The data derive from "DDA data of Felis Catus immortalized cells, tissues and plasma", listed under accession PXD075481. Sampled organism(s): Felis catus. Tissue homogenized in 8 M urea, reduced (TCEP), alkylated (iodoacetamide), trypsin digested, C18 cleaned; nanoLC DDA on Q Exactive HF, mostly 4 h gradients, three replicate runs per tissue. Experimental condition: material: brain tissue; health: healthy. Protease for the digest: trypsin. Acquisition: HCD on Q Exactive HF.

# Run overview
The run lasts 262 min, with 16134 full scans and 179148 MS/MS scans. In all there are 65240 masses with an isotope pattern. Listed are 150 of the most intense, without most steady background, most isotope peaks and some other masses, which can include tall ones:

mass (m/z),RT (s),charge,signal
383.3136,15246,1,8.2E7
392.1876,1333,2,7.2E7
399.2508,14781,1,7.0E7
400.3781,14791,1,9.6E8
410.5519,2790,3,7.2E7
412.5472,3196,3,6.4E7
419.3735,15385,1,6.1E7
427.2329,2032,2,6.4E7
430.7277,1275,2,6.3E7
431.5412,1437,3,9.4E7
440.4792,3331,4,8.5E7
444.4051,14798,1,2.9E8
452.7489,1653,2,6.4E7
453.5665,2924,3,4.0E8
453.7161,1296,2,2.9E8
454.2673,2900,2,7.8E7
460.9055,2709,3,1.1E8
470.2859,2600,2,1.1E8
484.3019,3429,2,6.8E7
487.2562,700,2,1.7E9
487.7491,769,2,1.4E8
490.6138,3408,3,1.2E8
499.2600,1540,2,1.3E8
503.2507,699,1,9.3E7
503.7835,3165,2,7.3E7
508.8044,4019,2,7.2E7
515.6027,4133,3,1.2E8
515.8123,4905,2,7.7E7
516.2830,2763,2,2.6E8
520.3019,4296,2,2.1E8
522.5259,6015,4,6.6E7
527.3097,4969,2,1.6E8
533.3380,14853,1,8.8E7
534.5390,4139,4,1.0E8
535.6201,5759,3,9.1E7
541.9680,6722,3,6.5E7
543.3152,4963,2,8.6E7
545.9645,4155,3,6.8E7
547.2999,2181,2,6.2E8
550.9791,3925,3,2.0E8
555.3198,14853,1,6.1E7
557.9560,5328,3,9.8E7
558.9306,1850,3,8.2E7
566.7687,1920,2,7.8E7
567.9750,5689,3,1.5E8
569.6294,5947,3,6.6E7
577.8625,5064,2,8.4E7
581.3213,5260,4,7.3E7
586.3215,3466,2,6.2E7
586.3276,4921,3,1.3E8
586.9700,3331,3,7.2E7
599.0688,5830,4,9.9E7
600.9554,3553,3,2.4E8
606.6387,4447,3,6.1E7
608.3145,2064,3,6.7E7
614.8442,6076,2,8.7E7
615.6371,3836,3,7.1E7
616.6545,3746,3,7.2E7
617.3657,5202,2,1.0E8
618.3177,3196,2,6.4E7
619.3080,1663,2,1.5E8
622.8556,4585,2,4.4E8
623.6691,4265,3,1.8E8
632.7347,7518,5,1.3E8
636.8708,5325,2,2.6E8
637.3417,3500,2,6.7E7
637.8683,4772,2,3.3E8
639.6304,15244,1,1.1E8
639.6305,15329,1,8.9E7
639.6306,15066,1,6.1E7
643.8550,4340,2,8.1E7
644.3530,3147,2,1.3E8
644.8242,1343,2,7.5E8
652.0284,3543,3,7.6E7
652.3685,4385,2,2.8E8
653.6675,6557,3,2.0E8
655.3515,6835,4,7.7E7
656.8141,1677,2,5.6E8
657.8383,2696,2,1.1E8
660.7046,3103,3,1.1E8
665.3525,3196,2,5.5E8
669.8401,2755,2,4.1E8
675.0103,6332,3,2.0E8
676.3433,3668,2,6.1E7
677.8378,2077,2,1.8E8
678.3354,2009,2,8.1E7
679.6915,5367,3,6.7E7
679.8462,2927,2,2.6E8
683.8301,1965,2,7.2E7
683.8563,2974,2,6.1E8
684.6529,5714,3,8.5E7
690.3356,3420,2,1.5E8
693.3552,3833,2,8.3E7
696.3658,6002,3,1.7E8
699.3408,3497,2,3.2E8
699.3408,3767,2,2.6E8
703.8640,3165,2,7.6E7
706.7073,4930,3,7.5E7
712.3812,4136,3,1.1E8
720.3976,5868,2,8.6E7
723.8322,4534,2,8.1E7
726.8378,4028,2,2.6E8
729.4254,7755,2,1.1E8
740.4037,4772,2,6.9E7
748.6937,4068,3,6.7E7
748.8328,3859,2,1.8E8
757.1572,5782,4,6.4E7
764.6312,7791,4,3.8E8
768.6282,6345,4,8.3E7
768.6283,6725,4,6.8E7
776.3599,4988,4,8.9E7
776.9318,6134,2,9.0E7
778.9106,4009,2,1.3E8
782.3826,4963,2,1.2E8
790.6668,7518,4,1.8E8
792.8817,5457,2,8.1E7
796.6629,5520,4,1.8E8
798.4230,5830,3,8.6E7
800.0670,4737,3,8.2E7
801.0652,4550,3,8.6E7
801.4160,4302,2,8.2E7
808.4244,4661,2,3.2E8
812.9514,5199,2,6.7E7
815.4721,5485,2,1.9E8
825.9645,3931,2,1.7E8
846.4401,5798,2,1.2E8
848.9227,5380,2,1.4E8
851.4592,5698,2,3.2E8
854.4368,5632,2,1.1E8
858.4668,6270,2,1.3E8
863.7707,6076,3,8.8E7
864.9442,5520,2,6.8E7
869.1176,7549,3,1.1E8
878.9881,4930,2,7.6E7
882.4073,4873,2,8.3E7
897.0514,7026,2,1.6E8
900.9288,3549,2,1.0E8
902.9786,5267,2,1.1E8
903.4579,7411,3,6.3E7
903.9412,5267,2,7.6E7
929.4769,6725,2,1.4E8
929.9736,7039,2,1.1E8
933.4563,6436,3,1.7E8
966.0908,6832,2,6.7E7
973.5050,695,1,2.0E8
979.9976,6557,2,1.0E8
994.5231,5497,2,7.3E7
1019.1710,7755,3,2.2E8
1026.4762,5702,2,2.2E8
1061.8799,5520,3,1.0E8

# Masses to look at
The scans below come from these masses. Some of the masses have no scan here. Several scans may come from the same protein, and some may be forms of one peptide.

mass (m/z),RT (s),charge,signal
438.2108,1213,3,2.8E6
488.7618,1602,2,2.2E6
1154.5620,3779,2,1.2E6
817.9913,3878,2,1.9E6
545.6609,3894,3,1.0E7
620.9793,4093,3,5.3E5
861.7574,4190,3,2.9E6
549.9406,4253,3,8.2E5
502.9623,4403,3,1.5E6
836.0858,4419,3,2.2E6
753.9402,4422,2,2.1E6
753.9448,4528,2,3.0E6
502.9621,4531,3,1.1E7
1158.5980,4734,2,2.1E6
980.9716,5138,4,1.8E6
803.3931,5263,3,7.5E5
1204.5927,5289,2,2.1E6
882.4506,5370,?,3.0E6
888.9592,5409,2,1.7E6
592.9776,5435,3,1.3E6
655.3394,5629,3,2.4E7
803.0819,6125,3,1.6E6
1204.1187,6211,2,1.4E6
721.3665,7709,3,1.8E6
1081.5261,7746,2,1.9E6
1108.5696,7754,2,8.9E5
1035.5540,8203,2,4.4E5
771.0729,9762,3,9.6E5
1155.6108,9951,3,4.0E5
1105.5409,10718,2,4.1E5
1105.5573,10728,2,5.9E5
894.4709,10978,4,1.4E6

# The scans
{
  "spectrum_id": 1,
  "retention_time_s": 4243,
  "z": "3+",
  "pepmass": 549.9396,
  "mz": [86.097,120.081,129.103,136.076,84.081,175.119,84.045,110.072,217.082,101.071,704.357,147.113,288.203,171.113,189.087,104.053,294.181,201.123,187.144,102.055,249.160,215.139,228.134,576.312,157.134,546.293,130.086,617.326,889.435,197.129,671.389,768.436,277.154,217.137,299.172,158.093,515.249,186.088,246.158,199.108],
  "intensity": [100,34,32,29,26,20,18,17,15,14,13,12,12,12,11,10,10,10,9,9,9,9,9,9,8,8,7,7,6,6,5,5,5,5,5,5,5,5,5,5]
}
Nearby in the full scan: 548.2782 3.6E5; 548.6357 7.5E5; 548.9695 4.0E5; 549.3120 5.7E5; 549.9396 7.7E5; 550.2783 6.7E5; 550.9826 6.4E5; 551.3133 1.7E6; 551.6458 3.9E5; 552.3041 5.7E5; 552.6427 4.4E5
Ions assigned: imm. E-H2O = 84.045 | imm. L/I = 86.097 | imm. Q = 101.071 | imm. E = 102.055 | imm. M = 104.053 | y(1)-NH3 = 158.093 | y(1) = 175.119 | a(2) = 189.087 | b(2) = 217.082 | y(2) = 288.203 | internal VQA = 299.172 | b(5) = 515.249 | y(4) = 546.293 | y(5) = 617.326 | y(6) = 704.357 | y(8) = 889.435
Sequences that fit:
- SEVQAMLGQSAEELR, 99%
Source protein: Apolipoprotein E (NOP53, A0ABI7Y791)

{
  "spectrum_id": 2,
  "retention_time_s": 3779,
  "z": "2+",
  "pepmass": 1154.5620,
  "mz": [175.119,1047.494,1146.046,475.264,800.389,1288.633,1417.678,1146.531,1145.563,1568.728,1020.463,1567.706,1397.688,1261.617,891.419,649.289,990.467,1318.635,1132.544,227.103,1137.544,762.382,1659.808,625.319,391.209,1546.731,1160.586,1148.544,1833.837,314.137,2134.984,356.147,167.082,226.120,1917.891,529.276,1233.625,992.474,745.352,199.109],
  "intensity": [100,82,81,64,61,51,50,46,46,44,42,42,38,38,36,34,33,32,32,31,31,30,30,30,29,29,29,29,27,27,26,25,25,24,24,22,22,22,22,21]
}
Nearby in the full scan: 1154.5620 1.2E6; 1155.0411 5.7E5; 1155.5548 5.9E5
Ions assigned: y(1) = 175.119 | b(3) = 391.209 | y(4) = 475.264 | b(5) = 649.289 | b(6)-NH3 = 745.352 | b(6) = 762.382 | b(14)-H2O++ = 800.389 | b(7) = 891.419 | y(9) = 990.467 | a(8) = 992.474 | b(8) = 1020.463 | y(10) = 1047.494 | precursor-H2O++ = 1145.563 | precursor-NH3++ = 1146.046 | y(11) = 1160.586 | b(10) = 1261.617 | y(12) = 1288.633 | b(11) = 1318.635 | b(12)-H2O = 1397.688 | y(13) = 1417.678 | b(13) = 1546.731 | y(15) = 1659.808 | b(16) = 1833.837 | y(17) = 1917.891
Sequences that fit:
- AYREELEEQLGPMASETQAR, 99%
Source protein: Apolipoprotein E (NOP53, A0ABI7Y791)

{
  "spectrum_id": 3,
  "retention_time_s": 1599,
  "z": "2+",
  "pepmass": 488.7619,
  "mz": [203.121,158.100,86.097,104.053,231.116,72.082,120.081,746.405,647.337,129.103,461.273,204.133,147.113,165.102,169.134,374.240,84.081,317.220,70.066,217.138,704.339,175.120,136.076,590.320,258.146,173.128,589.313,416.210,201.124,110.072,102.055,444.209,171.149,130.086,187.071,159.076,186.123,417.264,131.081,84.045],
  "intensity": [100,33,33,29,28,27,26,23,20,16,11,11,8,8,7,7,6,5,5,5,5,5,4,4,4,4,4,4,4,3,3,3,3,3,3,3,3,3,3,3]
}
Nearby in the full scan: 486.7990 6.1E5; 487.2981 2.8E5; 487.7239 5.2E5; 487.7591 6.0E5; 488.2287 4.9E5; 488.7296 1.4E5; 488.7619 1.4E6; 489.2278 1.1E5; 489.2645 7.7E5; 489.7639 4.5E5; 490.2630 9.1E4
Ions assigned: imm. V = 72.082 | imm. E-H2O = 84.045 | imm. K-NH3 = 84.081 | imm. L/I = 86.097 | imm. E = 102.055 | imm. M = 104.053 | y(1)-H2O = 129.103 | y(1)-NH3 = 130.086 | y(1) = 147.113 | internal GE-CO = 159.076 | y(2)-H2O = 186.123 | internal GE = 187.071 | a(2) = 203.121 | y(2) = 204.133 | b(2) = 231.116 | internal SGL = 258.146 | y(3) = 317.220 | y(4) = 374.240 | y(5) = 461.273 | y(6) = 590.320 | y(7) = 647.337 | y(8) = 746.405
Sequences that fit:
- MVVGESGLGK, 99%
Source protein: Septin (SEPTIN7, A0ABI7WKN7)

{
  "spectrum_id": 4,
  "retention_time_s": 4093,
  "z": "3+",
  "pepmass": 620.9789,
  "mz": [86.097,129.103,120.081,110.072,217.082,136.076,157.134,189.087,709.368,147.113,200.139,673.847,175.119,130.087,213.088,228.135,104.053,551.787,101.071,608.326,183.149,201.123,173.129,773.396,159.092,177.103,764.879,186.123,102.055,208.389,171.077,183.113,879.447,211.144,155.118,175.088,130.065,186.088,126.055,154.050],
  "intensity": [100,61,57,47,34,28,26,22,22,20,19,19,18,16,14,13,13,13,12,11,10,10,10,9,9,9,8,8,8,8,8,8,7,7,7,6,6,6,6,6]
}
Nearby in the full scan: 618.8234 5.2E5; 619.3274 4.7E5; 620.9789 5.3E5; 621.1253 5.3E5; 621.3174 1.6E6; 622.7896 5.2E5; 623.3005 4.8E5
Ions assigned: imm. L/I = 86.097 | imm. Q = 101.071 | imm. E = 102.055 | imm. M = 104.053 | y(1) = 175.119 | a(2) = 189.087 | b(2) = 217.082 | y(10)++ = 551.787 | y(11)++ = 608.326 | y(12)++ = 673.847 | y(13)++ = 709.368 | y(14)-NH3++ = 764.879 | y(14)++ = 773.396
Sequences that fit:
- SEVQAMLGQSAEELRGR, 90%
Source protein: Apolipoprotein E (NOP53, A0ABI7Y791)

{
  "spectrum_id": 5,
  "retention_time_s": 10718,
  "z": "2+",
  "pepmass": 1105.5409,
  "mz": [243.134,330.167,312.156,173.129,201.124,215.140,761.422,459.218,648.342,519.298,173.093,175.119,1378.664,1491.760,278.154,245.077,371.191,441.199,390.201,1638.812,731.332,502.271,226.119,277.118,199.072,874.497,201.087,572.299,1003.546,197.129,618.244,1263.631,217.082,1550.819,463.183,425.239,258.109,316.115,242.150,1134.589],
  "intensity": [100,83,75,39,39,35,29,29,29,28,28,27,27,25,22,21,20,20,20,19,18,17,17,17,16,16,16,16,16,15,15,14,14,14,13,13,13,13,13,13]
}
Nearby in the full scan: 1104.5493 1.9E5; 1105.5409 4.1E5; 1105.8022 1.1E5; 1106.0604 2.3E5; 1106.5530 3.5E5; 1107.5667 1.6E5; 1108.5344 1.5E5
Ions assigned: internal SL-CO = 173.129 | internal ES-H2O = 199.072 | internal SL = 201.124 | a(2) = 215.140 | internal ES = 217.082 | internal QL = 242.150 | b(2) = 243.134 | internal DE = 245.077 | internal EQ = 258.109 | internal EF = 277.118 | y(2) = 278.154 | b(3)-H2O = 312.156 | b(3) = 330.167 | internal LEQ = 371.191 | internal LEF = 390.201 | b(4)-H2O = 425.239 | y(4)-NH3 = 502.271 | y(4) = 519.298 | b(5) = 572.299 | y(5) = 648.342 | y(6) = 761.422 | y(7) = 874.497 | y(8) = 1003.546 | y(9) = 1134.589 | y(10) = 1263.631 | y(11) = 1378.664 | y(12) = 1491.760 | y(13) = 1638.812
Sequences that fit:
- IESLEFLDEMELLEQLMK, 99%
Source protein: Leucine carboxyl methyltransferase 1 (LCMT1, A0ABI7YAL4)

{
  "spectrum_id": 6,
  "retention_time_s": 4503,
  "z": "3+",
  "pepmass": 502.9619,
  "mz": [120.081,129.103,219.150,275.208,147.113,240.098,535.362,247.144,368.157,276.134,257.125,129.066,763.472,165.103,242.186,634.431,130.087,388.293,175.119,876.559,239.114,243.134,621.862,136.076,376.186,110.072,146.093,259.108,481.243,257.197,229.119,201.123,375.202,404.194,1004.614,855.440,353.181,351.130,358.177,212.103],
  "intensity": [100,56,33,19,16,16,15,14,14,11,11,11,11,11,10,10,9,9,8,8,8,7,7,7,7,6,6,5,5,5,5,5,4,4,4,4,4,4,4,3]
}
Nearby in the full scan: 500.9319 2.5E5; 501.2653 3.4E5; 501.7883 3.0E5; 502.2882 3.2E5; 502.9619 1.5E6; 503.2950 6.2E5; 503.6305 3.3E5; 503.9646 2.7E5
Ions assigned: imm. F = 120.081 | y(1)-H2O = 129.103 | y(1)-NH3 = 130.087 | y(1) = 147.113 | internal EV-CO = 201.123 | a(2) = 219.150 | internal EV = 229.119 | internal LK = 242.186 | internal LE = 243.134 | b(2) = 247.144 | internal QQ = 257.125 | y(2)-H2O = 257.197 | y(2) = 275.208 | internal FQ = 276.134 | b(3)-NH3 = 358.177 | b(3) = 375.202 | internal EVF = 376.186 | y(3) = 388.293 | internal FQQ = 404.194 | y(4) = 535.362 | y(10)-H2O++ = 621.862 | y(5) = 634.431 | y(6) = 763.472 | b(7)-H2O = 855.440 | y(7) = 876.559 | y(8) = 1004.614
Sequences that fit:
- VFQQQLEVFLKK, 99%
Source protein: Betaine--homocysteine S-methyltransferase 1 (BHMT, A0ABI7YFE4)

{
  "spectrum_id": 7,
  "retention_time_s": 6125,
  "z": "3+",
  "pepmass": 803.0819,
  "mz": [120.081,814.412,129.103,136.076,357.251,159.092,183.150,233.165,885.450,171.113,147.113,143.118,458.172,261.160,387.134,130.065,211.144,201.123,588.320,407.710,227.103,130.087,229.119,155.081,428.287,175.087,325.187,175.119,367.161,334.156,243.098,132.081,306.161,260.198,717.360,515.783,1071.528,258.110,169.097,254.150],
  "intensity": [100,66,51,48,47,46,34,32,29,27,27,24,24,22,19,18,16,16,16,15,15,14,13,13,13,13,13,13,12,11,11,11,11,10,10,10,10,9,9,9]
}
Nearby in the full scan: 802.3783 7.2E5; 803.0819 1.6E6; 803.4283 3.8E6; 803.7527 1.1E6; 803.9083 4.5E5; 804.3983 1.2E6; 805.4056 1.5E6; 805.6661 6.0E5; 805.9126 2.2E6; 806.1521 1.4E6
Ions assigned: imm. F = 120.081 | y(1)-H2O = 129.103 | y(1)-NH3 = 130.087 | y(1) = 147.113 | imm. W = 159.092 | internal AP = 169.097 | internal PL-CO = 183.150 | internal DL-CO = 201.123 | internal PL = 211.144 | internal PE = 227.103 | internal DL = 229.119 | internal FI-CO = 233.165 | y(2) = 260.198 | internal FI = 261.160 | internal FW-CO = 306.161 | internal FW = 334.156 | y(3) = 357.251 | internal PEC(+57.02) = 387.134 | y(7)++ = 407.710 | y(4) = 428.287 | internal APEC(+57.02) = 458.172 | y(5) = 588.320 | y(6) = 717.360 | y(7) = 814.412 | y(8) = 885.450 | y(9) = 1071.528
Sequences that fit:
- ESKKEDLVFIFWAPEC(+57.02)APLK, 90%
Source protein: ADF-H domain-containing protein (MANF, A0ABI7ZQ15)

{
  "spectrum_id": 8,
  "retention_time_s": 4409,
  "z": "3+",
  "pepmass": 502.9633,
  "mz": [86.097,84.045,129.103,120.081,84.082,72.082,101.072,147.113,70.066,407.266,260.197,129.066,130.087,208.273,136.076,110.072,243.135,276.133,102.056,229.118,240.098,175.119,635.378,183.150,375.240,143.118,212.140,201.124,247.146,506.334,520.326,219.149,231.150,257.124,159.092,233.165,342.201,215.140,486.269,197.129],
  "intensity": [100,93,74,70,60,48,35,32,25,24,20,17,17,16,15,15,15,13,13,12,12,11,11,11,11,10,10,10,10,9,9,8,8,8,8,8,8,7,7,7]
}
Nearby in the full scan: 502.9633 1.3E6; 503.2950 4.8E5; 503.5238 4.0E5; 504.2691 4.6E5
Ions assigned: imm. V = 72.082 | imm. E-H2O = 84.045 | imm. K-NH3 = 84.082 | imm. L/I = 86.097 | imm. Q = 101.072 | imm. E = 102.056 | imm. F = 120.081 | y(1)-H2O = 129.103 | y(1)-NH3 = 130.087 | y(1) = 147.113 | y(2) = 260.197 | internal LEV = 342.201 | b(3) = 375.240 | y(3) = 407.266 | b(4)-NH3 = 486.269 | y(4) = 506.334 | y(5) = 635.378
Sequences that fit:
- KVFQQQLEVFLK, 99%
Source protein: Betaine--homocysteine S-methyltransferase 1 (BHMT, A0ABI7YFE4)

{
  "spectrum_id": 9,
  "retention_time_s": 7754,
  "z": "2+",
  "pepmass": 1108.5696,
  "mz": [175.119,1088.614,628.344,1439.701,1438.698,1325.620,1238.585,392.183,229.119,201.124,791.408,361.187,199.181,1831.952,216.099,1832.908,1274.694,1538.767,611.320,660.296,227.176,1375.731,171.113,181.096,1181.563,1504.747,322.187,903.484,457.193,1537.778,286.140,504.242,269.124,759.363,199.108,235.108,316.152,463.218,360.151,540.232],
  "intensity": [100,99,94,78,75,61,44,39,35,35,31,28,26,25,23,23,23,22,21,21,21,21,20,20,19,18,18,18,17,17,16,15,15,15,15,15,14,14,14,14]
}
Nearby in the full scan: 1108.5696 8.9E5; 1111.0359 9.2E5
Ions assigned: y(1) = 175.119 | a(2) = 199.181 | b(2) = 227.176 | y(2) = 322.187 | internal PTEE = 457.193 | y(10) = 1088.614 | y(11) = 1274.694 | y(12) = 1375.731
Sequences that fit:
- LLGTPTEETWPGVLALSEFR, 90%
Source protein: Protein kinase domain-containing protein (CDK18, A0ABI7XF06)
Looks chimeric with: DLYANTVLSGGTTMYPGIADR (2+), giving b(2) = 229.119 | b(3) = 392.183 | b(4) = 463.218 | y(6) = 628.344 | y(7) = 791.408 | y(11) = 1181.563 | y(12) = 1238.585 | y(13) = 1325.620 | y(14) = 1438.698 | y(15) = 1537.778

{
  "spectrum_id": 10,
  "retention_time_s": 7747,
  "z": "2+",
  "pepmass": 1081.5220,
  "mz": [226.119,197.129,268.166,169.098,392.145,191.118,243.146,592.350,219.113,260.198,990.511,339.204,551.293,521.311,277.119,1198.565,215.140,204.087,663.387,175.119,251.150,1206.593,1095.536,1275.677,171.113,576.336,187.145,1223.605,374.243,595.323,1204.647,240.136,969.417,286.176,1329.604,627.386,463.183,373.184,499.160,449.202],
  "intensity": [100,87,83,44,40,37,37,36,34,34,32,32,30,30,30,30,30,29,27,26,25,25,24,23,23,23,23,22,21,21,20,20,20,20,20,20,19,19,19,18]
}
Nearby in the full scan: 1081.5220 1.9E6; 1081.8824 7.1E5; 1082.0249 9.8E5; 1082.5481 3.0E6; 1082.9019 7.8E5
Ions assigned: a(2) = 187.145 | b(2)-H2O = 197.129 | b(2) = 215.140 | y(2) = 260.198 | b(3)-H2O = 268.166 | b(3) = 286.176 | y(3) = 374.243 | internal FED = 392.145 | internal TAFE = 449.202 | internal AFED = 463.183 | y(4) = 521.311 | y(5) = 592.350 | y(6) = 663.387 | y(9)-H2O = 990.511 | y(10) = 1095.536 | y(11)-NH3 = 1206.593 | y(11) = 1223.605
Sequences that fit:
- ITAFEDYVQSMDVAAFNKI, 99%
Source protein: Elongation factor 1-beta (EEF1B2, A0ABI7ZC41)

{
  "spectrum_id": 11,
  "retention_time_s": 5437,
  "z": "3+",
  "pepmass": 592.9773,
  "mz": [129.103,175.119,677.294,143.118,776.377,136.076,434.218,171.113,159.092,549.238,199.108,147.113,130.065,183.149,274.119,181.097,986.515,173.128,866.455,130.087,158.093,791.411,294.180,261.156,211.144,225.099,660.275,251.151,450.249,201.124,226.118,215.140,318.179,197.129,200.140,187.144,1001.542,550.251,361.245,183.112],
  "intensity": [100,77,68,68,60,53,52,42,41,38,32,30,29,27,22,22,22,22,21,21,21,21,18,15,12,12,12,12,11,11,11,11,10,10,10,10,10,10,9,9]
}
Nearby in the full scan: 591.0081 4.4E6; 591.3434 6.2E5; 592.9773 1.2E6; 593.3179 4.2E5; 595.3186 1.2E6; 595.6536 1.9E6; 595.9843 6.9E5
Ions assigned: y(1)-NH3 = 158.093 | imm. W = 159.092 | y(1) = 175.119 | y(3) = 434.218 | y(4) = 549.238 | y(5)-NH3 = 660.275 | y(5) = 677.294 | y(6) = 776.377 | b(6) = 791.411 | y(8) = 986.515 | b(8) = 1001.542
Sequences that fit:
- LKSWFEPLVQDMQR, 90%
Source protein: Apolipoprotein E (NOP53, A0ABI7Y791)

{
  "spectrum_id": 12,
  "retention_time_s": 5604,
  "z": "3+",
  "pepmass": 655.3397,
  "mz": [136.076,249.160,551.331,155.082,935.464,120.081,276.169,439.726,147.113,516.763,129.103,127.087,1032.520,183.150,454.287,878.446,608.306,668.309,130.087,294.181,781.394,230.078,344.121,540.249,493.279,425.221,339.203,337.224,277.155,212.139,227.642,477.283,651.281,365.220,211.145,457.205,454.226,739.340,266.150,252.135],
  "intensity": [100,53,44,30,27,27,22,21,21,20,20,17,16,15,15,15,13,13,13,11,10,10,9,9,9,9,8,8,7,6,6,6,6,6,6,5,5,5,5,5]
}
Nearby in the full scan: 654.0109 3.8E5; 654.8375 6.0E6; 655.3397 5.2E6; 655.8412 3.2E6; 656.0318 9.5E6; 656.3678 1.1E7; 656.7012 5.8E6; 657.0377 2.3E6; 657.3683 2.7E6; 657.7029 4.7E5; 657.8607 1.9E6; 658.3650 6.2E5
Ions assigned: imm. F = 120.081 | a(2) = 127.087 | b(2) = 155.082 | b(5) = 540.249 | b(7) = 668.309 | b(8) = 739.340 | y(17)++ = 781.394
Sequences that fit:
- PGTFHGAASGPAPRGGTGRGR, 85%

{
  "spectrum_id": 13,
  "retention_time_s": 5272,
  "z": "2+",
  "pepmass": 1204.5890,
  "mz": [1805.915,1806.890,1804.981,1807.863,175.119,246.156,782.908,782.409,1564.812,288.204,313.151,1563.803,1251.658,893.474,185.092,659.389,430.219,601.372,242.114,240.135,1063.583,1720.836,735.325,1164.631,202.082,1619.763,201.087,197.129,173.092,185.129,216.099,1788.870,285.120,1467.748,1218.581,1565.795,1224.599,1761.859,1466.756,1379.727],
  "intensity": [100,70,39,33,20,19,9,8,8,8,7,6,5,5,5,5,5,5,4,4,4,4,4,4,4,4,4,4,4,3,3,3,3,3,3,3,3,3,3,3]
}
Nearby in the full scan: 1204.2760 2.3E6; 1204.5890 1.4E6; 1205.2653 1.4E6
Ions assigned: y(1) = 175.119 | b(3) = 216.099 | y(5) = 659.389 | y(10) = 1224.599 | y(13) = 1619.763 | y(14) = 1720.836
Sequences that fit:
- AGSNVMQTFTFYASEDKLENR, 90%
Source protein: Betaine--homocysteine S-methyltransferase 1 (BHMT, A0ABI7YFE4)

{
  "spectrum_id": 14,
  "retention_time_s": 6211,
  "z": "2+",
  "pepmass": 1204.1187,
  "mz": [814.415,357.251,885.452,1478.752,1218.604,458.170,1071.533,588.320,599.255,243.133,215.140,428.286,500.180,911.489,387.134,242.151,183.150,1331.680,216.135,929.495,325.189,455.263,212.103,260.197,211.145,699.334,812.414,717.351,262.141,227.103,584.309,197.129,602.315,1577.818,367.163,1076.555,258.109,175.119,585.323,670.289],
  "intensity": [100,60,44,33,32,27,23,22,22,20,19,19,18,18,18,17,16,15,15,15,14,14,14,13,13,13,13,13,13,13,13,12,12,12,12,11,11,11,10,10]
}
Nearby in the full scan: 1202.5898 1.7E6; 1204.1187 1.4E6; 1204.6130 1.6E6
Same neutral mass as scan 7, at another charge. Shared peaks include scan 7's y(2), y(3), y(4), y(5), y(7), y(8) and y(9).
Ions assigned: internal PL-CO = 183.150 | internal PL = 211.145 | internal SK = 216.135 | internal PE = 227.103 | y(2) = 260.197 | y(3) = 357.251 | internal PEC(+57.02) = 387.134 | y(4) = 428.286 | b(4)-H2O = 455.263 | internal APEC(+57.02) = 458.170 | b(5)-H2O = 584.309 | y(5) = 588.320 | b(5) = 602.315 | b(6)-H2O = 699.334 | b(6) = 717.351 | b(7)-H2O = 812.414 | y(7) = 814.415 | y(8) = 885.452 | b(8)-H2O = 911.489 | b(8) = 929.495 | y(9) = 1071.533 | b(9) = 1076.555 | y(10) = 1218.604 | y(11) = 1331.680 | y(12) = 1478.752 | y(13) = 1577.818
Sequences that fit:
- ESKKEDLVFIFWAPEC(+57.02)APLK, 99%
Source protein: ADF-H domain-containing protein (MANF, A0ABI7ZQ15)

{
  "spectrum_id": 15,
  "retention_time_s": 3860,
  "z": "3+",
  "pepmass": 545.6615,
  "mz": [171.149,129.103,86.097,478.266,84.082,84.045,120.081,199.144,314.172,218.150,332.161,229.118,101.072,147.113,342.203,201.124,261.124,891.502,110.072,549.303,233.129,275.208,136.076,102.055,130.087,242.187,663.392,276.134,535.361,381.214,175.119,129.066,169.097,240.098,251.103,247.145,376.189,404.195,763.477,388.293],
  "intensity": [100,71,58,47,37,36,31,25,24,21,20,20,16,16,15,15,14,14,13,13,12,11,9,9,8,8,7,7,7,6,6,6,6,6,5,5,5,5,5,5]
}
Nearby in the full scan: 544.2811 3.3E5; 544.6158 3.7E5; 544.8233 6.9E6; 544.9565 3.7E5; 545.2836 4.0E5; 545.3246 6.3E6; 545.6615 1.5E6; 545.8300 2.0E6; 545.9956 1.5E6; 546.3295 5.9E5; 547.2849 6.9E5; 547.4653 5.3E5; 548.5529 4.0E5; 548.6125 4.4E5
Relative to scan 8, the neutral mass is about 128.09 Da heavier. Recurring here: scan 8's y(1). Shifted by that mass: that scan's y(2) to 388.293 (y(3) here), y(3) to 535.361 (y(4) here), y(5) to 763.477 (y(6) here).
Ions assigned: imm. E-H2O = 84.045 | imm. K-NH3 = 84.082 | imm. L/I = 86.097 | imm. Q = 101.072 | imm. E = 102.055 | imm. F = 120.081 | y(1)-H2O = 129.103 | y(1)-NH3 = 130.087 | y(1) = 147.113 | y(2) = 275.208 | y(3) = 388.293 | y(4) = 535.361 | y(6) = 763.477
Sequences that fit:
- KVFQQQLEVFLKK, 90%
Source protein: Betaine--homocysteine S-methyltransferase 1 (BHMT, A0ABI7YFE4)
Looks chimeric with: VVDLLAPYAK (2+), giving b(2) = 199.144 | y(2) = 218.150 | b(3) = 314.172 | y(3) = 381.214 | y(4) = 478.266 | y(5) = 549.303

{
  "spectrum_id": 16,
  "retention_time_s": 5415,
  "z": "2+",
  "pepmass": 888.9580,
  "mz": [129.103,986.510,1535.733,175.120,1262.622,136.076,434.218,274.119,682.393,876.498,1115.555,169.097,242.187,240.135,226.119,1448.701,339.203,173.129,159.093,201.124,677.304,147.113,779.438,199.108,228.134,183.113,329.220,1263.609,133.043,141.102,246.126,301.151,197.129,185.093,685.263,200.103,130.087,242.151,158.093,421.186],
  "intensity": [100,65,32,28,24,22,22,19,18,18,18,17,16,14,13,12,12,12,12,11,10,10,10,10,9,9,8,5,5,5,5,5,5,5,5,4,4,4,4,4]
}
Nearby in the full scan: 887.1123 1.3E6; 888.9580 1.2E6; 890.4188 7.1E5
The same neutral mass as scan 11, in a different charge state and at about the same time. The peaks in common include that scan's y(1), y(3), y(5) and y(8).
Ions assigned: y(1)-NH3 = 158.093 | imm. W = 159.093 | y(1) = 175.120 | internal VQ = 228.134 | b(2) = 242.187 | internal SW-CO = 246.126 | internal SW = 274.119 | b(3) = 329.220 | internal SWF = 421.186 | y(3) = 434.218 | y(5) = 677.304 | y(8) = 986.510 | y(9) = 1115.555 | y(10) = 1262.622 | y(11) = 1448.701 | y(12) = 1535.733
Sequences that fit:
- LKSWFEPLVQDMQR, 99%
Source protein: Apolipoprotein E (NOP53, A0ABI7Y791)

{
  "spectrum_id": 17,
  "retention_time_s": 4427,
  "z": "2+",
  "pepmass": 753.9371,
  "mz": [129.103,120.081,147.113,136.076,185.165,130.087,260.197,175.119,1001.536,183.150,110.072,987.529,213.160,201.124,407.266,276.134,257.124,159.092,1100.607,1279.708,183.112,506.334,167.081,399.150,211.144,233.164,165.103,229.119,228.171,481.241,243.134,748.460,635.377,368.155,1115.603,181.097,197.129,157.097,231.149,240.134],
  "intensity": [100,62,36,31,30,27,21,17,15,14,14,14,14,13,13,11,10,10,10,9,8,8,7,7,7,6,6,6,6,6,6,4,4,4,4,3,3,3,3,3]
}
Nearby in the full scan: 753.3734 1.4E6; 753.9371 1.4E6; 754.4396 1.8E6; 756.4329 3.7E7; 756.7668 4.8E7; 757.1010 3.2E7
The same neutral mass as scan 8, in a different charge state and at about the same time. The peaks in common include that scan's y(1), y(2), y(3), y(4) and y(5).
Ions assigned: imm. F = 120.081 | y(1)-H2O = 129.103 | y(1)-NH3 = 130.087 | y(1) = 147.113 | b(2)-NH3 = 211.144 | b(2) = 228.171 | y(2) = 260.197 | y(3) = 407.266 | y(4) = 506.334 | y(5) = 635.377 | y(6) = 748.460 | b(8) = 1001.536 | b(9) = 1100.607 | y(9)-NH3 = 1115.603 | y(10) = 1279.708
Sequences that fit:
- KVFQQQLEVFLK, 99%
Source protein: Betaine--homocysteine S-methyltransferase 1 (BHMT, A0ABI7YFE4)

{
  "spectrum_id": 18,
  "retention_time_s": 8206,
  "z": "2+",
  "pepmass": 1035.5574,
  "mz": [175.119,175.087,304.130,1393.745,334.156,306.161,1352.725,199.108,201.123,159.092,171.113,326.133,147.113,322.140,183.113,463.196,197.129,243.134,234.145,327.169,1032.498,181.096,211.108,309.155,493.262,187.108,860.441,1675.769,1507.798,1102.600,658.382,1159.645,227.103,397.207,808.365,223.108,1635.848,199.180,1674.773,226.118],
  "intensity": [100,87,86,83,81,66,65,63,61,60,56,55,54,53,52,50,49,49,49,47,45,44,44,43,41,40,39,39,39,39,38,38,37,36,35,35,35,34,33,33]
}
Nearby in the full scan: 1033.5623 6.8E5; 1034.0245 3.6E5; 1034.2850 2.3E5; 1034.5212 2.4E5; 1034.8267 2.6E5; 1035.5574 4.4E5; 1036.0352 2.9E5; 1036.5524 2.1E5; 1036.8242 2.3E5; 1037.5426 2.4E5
Ions assigned: y(1) = 147.113 | y(2) = 234.145 | b(3)-H2O = 304.130 | b(3) = 322.140 | y(9) = 1102.600 | y(11) = 1393.745 | y(13) = 1635.848
Sequences that fit:
- ASYLEIYQEEIRDLLSK, 90%
Source protein: Kinesin-like protein (KIF3B, A0ABI7ZLI6)

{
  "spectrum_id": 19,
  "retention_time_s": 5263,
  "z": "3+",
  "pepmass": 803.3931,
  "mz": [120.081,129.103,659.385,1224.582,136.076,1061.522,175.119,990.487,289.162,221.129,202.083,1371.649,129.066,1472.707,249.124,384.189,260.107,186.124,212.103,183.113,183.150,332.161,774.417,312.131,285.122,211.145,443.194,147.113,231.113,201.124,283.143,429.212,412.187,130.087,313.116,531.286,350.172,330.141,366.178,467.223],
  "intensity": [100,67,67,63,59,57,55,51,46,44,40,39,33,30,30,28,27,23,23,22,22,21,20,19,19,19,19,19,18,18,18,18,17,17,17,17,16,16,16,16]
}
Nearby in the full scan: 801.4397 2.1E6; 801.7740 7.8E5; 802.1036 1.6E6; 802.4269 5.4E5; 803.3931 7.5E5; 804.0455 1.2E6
Same neutral mass as scan 13, at another charge and at about the same time. Recurring here: scan 13's y(1), y(5) and y(10).
Ions assigned: imm. F = 120.081 | b(2) = 129.066 | imm. Y = 136.076 | y(1) = 175.119 | internal SN = 202.083 | internal TF-CO = 221.129 | internal TF-H2O = 231.113 | internal TF = 249.124 | internal MQ = 260.107 | y(2) = 289.162 | b(4)-H2O = 312.131 | b(4)-NH3 = 313.116 | b(4) = 330.141 | internal TFT-H2O = 332.161 | internal TFT = 350.172 | b(5)-NH3 = 412.187 | b(5) = 429.212 | y(4) = 531.286 | y(5) = 659.385 | y(6) = 774.417 | y(8) = 990.487 | y(9) = 1061.522 | y(10) = 1224.582 | y(11) = 1371.649 | y(12) = 1472.707
Sequences that fit:
- AGSNVMQTFTFYASEDKLENR, 99%
Source protein: Betaine--homocysteine S-methyltransferase 1 (BHMT, A0ABI7YFE4)

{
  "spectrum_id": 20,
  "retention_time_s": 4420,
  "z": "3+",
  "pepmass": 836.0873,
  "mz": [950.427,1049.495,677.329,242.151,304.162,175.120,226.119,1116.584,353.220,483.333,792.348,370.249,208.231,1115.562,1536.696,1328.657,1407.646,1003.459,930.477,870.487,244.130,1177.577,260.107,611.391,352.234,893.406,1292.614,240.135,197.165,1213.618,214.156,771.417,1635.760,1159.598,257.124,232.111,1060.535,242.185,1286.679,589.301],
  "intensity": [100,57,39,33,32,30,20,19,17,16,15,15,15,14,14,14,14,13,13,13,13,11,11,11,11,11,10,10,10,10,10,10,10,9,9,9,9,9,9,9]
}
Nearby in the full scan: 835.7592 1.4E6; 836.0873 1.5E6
Ions assigned: y(1) = 175.120 | internal LQ-CO = 214.156 | internal C(+57.02)V-CO = 232.111 | internal LQ = 242.151 | b(2) = 242.185 | internal DK = 244.130 | internal C(+57.02)V = 260.107 | y(2) = 304.162 | b(3)-H2O = 352.234 | b(3)-NH3 = 353.220 | b(3) = 370.249 | b(4) = 483.333 | y(10)++ = 589.301 | b(5) = 611.391 | y(5) = 677.329 | b(6) = 771.417 | y(6) = 792.348 | b(7) = 870.487 | y(7) = 893.406 | y(8) = 950.427 | y(17)-NH3++ = 1003.459 | y(9) = 1049.495 | y(10)-H2O = 1159.598 | y(10) = 1177.577 | b(10) = 1213.618 | y(11) = 1292.614 | b(11) = 1328.657 | y(12) = 1407.646 | y(13) = 1536.696 | y(14) = 1635.760
Sequences that fit:
- KLQIQC(+57.02)VVEDDKVGTDMLEER at M+1, 99%
Source protein: Elongation factor 1-beta (EEF1B2, A0ABI7ZC41)

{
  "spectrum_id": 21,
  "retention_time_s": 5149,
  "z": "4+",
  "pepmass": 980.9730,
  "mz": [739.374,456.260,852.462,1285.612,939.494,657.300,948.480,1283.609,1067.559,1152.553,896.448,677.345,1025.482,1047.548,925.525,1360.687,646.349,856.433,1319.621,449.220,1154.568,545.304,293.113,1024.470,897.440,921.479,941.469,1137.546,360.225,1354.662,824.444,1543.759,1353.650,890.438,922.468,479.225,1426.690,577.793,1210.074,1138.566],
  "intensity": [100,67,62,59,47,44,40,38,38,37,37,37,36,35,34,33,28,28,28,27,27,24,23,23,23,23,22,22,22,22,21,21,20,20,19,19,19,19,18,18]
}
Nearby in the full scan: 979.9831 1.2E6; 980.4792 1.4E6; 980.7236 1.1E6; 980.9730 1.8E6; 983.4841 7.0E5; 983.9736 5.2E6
Ions assigned: internal YE = 293.113 | y(3) = 360.225 | b(4) = 456.260 | y(5) = 545.304 | b(11)++ = 577.793 | y(6) = 646.349 | b(13)++ = 677.345 | b(7) = 739.374 | b(8) = 852.462 | y(8) = 896.448 | b(9)-H2O = 921.479 | b(9)-NH3 = 922.468 | b(9) = 939.494 | y(9) = 1025.482 | b(10) = 1067.559 | b(11)-NH3 = 1137.546 | b(11) = 1154.568 | y(11) = 1285.612 | b(13) = 1353.650 | b(13) iso1 = 1354.662
Sequences that fit:
- DLARPGEISQSQAFDFEFTHVEKPYESYTGQNVK at M+3, 60%
- DLARPGEISQSQ(+0.98)AFDFEFTHVEKPYESYTGQNVK at M+2, 30%
Deamidation and a 13C precursor both add about 1 Da.
Source protein: VPS26, retromer complex component B (VPS26B, A0ABI7XB59)

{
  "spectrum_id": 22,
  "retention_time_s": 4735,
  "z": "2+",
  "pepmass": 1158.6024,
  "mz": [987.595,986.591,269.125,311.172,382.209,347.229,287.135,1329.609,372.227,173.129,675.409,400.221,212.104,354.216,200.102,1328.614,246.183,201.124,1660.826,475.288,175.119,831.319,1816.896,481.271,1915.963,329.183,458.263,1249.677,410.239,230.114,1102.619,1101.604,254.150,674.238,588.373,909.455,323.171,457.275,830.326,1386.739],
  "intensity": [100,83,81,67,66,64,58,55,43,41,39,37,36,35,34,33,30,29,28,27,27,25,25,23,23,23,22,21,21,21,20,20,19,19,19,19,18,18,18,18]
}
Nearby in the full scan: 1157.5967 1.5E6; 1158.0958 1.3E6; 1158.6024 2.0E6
Ions assigned: internal SI-CO = 173.129 | b(3) = 200.102 | internal SI = 201.124 | internal QT-H2O = 212.104 | internal QT = 230.114 | y(2) = 246.183 | b(4)-H2O = 269.125 | b(4) = 287.135 | internal SLQ-H2O = 311.172 | internal SLQ = 329.183 | y(3) = 347.229 | a(5) = 372.227 | b(5)-H2O = 382.209 | b(5) = 400.221 | y(4)-H2O = 457.275 | y(4)-NH3 = 458.263 | y(4) = 475.288 | b(6)-H2O = 481.271 | y(5) = 588.373 | y(6) = 675.409 | y(9) = 986.591 | y(9) iso1 = 987.595 | y(10) = 1101.604 | b(13) = 1329.609 | y(14) = 1660.826 | y(16) = 1816.896 | y(17) = 1915.963
Sequences that fit:
- AGASIVGVN(+0.98)C(+57.02)HFDPTISLQTVK at M+1, 90%
Source protein: Betaine--homocysteine S-methyltransferase 1 (BHMT, A0ABI7YFE4)

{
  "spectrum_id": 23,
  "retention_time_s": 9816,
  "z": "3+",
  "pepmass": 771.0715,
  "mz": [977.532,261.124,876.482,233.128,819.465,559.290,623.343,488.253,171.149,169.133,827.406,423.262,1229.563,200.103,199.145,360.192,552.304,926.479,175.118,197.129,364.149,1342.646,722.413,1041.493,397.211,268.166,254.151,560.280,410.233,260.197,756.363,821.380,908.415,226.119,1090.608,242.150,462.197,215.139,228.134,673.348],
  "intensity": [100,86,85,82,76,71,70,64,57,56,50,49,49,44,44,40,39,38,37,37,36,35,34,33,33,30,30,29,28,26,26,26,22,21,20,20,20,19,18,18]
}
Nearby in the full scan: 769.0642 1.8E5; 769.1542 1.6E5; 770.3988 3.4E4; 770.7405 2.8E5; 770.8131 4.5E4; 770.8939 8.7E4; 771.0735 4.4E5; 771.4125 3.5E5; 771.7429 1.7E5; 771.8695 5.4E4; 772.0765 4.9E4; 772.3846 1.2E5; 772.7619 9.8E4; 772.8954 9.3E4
Ions assigned: nothing assigned
Sequences that fit: no confident match

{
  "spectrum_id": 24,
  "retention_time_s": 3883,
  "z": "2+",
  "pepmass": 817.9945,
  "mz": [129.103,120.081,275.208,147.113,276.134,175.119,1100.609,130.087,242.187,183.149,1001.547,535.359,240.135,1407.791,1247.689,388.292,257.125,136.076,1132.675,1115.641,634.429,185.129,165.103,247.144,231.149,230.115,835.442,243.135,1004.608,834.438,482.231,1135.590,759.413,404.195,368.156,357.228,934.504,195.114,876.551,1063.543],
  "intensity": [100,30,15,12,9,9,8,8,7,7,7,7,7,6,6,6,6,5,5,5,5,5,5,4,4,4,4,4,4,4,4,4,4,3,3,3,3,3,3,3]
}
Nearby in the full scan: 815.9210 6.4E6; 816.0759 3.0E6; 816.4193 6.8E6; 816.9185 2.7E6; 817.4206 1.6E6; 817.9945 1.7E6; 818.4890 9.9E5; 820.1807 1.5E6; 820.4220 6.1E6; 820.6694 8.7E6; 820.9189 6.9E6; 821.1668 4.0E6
Same neutral mass as scan 15, at another charge and at about the same time. Recurring here: that scan's y(1), y(2), y(3) and y(4).
Ions assigned: imm. F = 120.081 | y(1)-H2O = 129.103 | y(1)-NH3 = 130.087 | y(1) = 147.113 | y(2) = 275.208 | b(3)-H2O = 357.228 | y(3) = 388.292 | internal FQQ = 404.195 | y(4) = 535.359 | y(5) = 634.429 | b(6) = 759.413 | y(7) = 876.551 | b(8) = 1001.547 | y(8) = 1004.608 | b(9) = 1100.609 | y(9)-NH3 = 1115.641 | y(9) = 1132.675 | b(10) = 1247.689 | y(11) = 1407.791
Sequences that fit:
- KVFQQQLEVFLKK, 99%
Source protein: Betaine--homocysteine S-methyltransferase 1 (BHMT, A0ABI7YFE4)

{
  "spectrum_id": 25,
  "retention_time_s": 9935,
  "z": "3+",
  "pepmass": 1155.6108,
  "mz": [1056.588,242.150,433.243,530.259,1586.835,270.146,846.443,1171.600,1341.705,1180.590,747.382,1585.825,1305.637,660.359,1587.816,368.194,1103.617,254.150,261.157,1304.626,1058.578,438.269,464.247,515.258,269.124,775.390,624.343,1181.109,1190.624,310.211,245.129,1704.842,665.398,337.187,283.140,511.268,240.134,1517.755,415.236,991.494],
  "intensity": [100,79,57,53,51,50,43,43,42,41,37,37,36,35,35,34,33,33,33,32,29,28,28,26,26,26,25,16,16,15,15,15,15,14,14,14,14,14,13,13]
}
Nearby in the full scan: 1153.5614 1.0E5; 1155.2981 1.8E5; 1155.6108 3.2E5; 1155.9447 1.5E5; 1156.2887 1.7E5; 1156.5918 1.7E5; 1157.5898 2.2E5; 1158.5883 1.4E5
Ions assigned: internal LQ = 242.150 | internal PF = 245.129 | internal VPG = 254.150 | y(2) = 261.157 | b(3) = 269.124 | internal NPA = 283.140 | internal PVL = 310.211 | b(4) = 368.194 | y(4)-H2O = 415.236 | y(4) = 433.243 | internal PVLQ = 438.269 | b(5)-NH3 = 464.247 | internal PIWN = 511.268 | internal PGVFGG = 515.258 | internal PFGID = 530.259 | y(6) = 660.359 | internal PVLQLN = 665.398 | y(7) = 846.443 | y(9) = 1056.588 | b(11) = 1103.617 | y(10) = 1171.600 | y(22)++ = 1180.590 | y(12) = 1341.705 | y(14) = 1585.825 | y(14) iso1 = 1586.835
Sequences that fit:
- GNPVLQLNPAVPGVFGGPYPFGIDPIWNIATNK at M+2, 90%
Source protein: V-type proton ATPase subunit a (ATP6V0A1, A0ABI7X4V1)

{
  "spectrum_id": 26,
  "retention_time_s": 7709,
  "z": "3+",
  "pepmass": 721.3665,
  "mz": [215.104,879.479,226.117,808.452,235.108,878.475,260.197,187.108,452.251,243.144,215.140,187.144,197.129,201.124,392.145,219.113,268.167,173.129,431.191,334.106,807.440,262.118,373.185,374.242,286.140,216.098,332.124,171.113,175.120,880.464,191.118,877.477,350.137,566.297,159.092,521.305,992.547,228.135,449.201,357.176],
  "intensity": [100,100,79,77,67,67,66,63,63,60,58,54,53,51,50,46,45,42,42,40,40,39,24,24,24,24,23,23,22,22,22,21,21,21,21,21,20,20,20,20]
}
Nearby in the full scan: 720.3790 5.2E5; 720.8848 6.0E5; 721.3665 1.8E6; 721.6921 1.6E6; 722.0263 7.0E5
The same neutral mass as scan 10, at another charge. Recurring here: scan 10's b(2), y(2), y(3) and y(4).
Ions assigned: a(2) = 187.144 | b(2)-H2O = 197.129 | b(2) = 215.140 | y(2) = 260.197 | b(3)-H2O = 268.167 | internal DVA = 286.140 | internal SMD = 334.106 | internal DVAA = 357.176 | y(3) = 374.242 | internal FED = 392.145 | y(4) = 521.305 | y(8) = 877.477
Sequences that fit:
- ITAFEDYVQSMDVAAFNKI, 90%
Source protein: Elongation factor 1-beta (EEF1B2, A0ABI7ZC41)
Looks chimeric with: VDFSLAGALNTGFK (2+), giving b(2) = 215.104 | b(4) = 449.201 | y(4) = 452.251 | y(5) = 566.297 | y(8) = 807.440 | y(9) = 878.475

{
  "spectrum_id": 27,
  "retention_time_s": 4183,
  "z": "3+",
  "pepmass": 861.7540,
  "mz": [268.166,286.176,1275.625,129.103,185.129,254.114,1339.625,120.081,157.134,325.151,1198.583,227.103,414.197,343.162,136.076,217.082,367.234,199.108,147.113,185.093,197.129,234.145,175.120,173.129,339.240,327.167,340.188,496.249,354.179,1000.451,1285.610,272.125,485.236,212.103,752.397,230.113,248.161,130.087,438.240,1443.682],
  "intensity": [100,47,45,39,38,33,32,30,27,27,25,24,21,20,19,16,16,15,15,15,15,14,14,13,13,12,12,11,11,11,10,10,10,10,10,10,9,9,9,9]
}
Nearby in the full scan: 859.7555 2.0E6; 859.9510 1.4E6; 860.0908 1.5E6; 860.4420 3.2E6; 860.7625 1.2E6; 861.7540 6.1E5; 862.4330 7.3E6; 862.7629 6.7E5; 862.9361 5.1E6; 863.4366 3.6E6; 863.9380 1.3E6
Ions assigned: y(1) = 175.120 | b(2) = 185.093 | internal GPG = 212.103 | internal ASA = 230.113 | b(3)-H2O = 254.114 | b(3) = 272.125 | b(4)-H2O = 325.151 | b(4) = 343.162 | b(5) = 414.197 | b(6) = 485.236 | y(13) = 1198.583 | y(14) = 1285.610 | y(15)-NH3 = 1339.625 | y(16) = 1443.682
Sequences that fit:
- (+42.01)-AASAAAASAAAAAAASASPGPGEGSAGGEKR, 90%
Source protein: Tripartite motif containing 28 (TRIM28, A0ABI8AP92)

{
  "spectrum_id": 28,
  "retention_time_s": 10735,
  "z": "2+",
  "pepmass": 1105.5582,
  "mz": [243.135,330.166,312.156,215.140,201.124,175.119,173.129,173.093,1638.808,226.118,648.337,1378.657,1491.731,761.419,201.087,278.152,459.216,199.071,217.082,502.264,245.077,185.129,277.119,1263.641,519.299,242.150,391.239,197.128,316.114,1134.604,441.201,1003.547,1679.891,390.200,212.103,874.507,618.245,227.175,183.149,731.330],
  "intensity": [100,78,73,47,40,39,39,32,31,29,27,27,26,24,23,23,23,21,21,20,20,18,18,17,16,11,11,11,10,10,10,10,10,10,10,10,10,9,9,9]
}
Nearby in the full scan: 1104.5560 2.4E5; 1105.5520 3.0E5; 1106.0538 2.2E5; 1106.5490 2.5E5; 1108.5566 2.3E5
Same precursor as scan 5 and at about the same time. The peaks in common include scan 5's y(6), y(7), y(8), y(9), y(10), y(11), y(12) and y(13).
Ions assigned: internal SL-CO = 173.129 | internal ES-H2O = 199.071 | internal SL = 201.124 | a(2) = 215.140 | internal ES = 217.082 | internal LL = 227.175 | internal QL = 242.150 | b(2) = 243.135 | internal DE = 245.077 | internal EF = 277.119 | y(2) = 278.152 | b(3)-H2O = 312.156 | b(3) = 330.166 | internal LEF = 390.200 | y(3) = 391.239 | y(4)-NH3 = 502.264 | y(4) = 519.299 | y(5) = 648.337 | y(6) = 761.419 | y(7) = 874.507 | y(8) = 1003.547 | y(9) = 1134.604 | y(10) = 1263.641 | y(11) = 1378.657 | y(12) = 1491.731 | y(13) = 1638.808
Sequences that fit:
- IESLEFLDEMELLEQLMK, 99%
Source protein: Leucine carboxyl methyltransferase 1 (LCMT1, A0ABI7YAL4)

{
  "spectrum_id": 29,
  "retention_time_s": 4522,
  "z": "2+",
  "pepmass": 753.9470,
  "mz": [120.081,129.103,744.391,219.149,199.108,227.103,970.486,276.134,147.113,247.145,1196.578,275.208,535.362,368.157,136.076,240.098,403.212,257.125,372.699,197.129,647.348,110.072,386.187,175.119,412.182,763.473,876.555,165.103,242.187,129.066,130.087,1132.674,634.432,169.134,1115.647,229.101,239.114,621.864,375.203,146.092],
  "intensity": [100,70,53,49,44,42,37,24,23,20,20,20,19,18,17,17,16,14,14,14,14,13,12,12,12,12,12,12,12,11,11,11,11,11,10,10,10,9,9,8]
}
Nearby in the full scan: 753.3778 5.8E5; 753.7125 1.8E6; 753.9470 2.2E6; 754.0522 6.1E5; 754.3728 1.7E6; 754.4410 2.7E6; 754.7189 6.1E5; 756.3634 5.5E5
Same neutral mass as scan 6, at another charge and at about the same time. The peaks in common include that scan's b(2), b(3), y(1), y(2), y(4), y(5), y(6) and y(7).
Ions assigned: imm. F = 120.081 | y(1)-H2O = 129.103 | y(1)-NH3 = 130.087 | y(1) = 147.113 | a(2) = 219.149 | internal LK = 242.187 | b(2) = 247.145 | internal QQ = 257.125 | y(2) = 275.208 | internal FQ = 276.134 | b(3) = 375.203 | y(4) = 535.362 | y(10)-H2O++ = 621.864 | y(5) = 634.432 | y(6) = 763.473 | y(7) = 876.555 | y(9)-NH3 = 1115.647 | y(9) = 1132.674
Sequences that fit:
- VFQQQLEVFLKK, 99%
Source protein: Betaine--homocysteine S-methyltransferase 1 (BHMT, A0ABI7YFE4)

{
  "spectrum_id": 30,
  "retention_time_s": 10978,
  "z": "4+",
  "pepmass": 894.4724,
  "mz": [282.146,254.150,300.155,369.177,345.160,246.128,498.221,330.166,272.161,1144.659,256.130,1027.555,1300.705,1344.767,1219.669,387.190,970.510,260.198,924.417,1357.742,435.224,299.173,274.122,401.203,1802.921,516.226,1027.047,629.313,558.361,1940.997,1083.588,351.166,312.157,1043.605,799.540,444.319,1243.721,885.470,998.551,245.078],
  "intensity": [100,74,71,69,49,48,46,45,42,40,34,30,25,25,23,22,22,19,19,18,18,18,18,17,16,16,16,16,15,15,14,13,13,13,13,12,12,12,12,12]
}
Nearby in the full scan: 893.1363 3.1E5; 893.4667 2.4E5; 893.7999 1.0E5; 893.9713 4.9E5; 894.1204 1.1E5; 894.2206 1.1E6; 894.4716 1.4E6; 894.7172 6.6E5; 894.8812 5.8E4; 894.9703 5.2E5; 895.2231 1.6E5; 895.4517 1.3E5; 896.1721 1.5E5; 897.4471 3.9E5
Ions assigned: nothing assigned
Sequences that fit: no reliable match

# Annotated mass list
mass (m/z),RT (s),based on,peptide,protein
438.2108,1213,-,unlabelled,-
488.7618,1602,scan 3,MVVGESGLGK,SEPTIN7
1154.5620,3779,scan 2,AYREELEEQLGPMASETQAR,NOP53
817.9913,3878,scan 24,KVFQQQLEVFLKK,BHMT
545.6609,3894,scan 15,KVFQQQLEVFLKK,BHMT
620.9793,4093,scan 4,SEVQAMLGQSAEELRGR,NOP53
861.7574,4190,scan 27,(+42.01)-AASAAAASAAAAAAASASPGPGEGSAGGEKR,TRIM28
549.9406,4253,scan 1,SEVQAMLGQSAEELR,NOP53
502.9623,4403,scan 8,KVFQQQLEVFLK,BHMT
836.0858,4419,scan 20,KLQIQC(+57.02)VVEDDKVGTDMLEER at M+1,EEF1B2
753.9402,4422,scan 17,KVFQQQLEVFLK,BHMT
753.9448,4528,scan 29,VFQQQLEVFLKK,BHMT
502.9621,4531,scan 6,VFQQQLEVFLKK,BHMT
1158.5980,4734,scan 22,AGASIVGVN(+0.98)C(+57.02)HFDPTISLQTVK at M+1,BHMT
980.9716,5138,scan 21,DLARPGEISQSQAFDFEFTHVEKPYESYTGQNVK at M+3 (uncertain),VPS26B
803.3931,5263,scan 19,AGSNVMQTFTFYASEDKLENR,BHMT
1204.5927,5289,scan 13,AGSNVMQTFTFYASEDKLENR,BHMT
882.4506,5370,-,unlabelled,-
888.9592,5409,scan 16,LKSWFEPLVQDMQR,NOP53
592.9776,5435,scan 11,LKSWFEPLVQDMQR,NOP53
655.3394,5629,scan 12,PGTFHGAASGPAPRGGTGRGR,-
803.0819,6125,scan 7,ESKKEDLVFIFWAPEC(+57.02)APLK,MANF
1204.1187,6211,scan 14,ESKKEDLVFIFWAPEC(+57.02)APLK,MANF
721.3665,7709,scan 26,ITAFEDYVQSMDVAAFNKI,EEF1B2
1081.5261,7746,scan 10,ITAFEDYVQSMDVAAFNKI,EEF1B2
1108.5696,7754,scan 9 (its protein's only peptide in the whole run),LLGTPTEETWPGVLALSEFR,CDK18 (rests on one peptide)
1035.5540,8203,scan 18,ASYLEIYQEEIRDLLSK,KIF3B
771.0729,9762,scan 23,unlabelled,-
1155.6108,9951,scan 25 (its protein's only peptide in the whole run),GNPVLQLNPAVPGVFGGPYPFGIDPIWNIATNK at M+2,ATP6V0A1 (rests on one peptide)
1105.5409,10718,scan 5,IESLEFLDEMELLEQLMK,LCMT1
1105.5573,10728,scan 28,IESLEFLDEMELLEQLMK,LCMT1
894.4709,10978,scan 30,unlabelled,-

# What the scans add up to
- Scans 1, 2, 4, 11 and 16: 4 peptides of Apolipoprotein E (NOP53, A0ABI7Y791). These scans cover residues 89-108, 125-141 and 255-268 of its 293 residues.
- Scans 6, 8, 13, 15, 17, 19, 22, 24 and 29: 5 peptides of Betaine--homocysteine S-methyltransferase 1 (BHMT, A0ABI7YFE4). These scans cover residues 66-86, 139-151 and 208-229 of its 407 residues.
- Scans 10, 20 and 26: 2 peptides of Elongation factor 1-beta (EEF1B2, A0ABI7ZC41). These scans cover residues 186-225 of its 225 residues.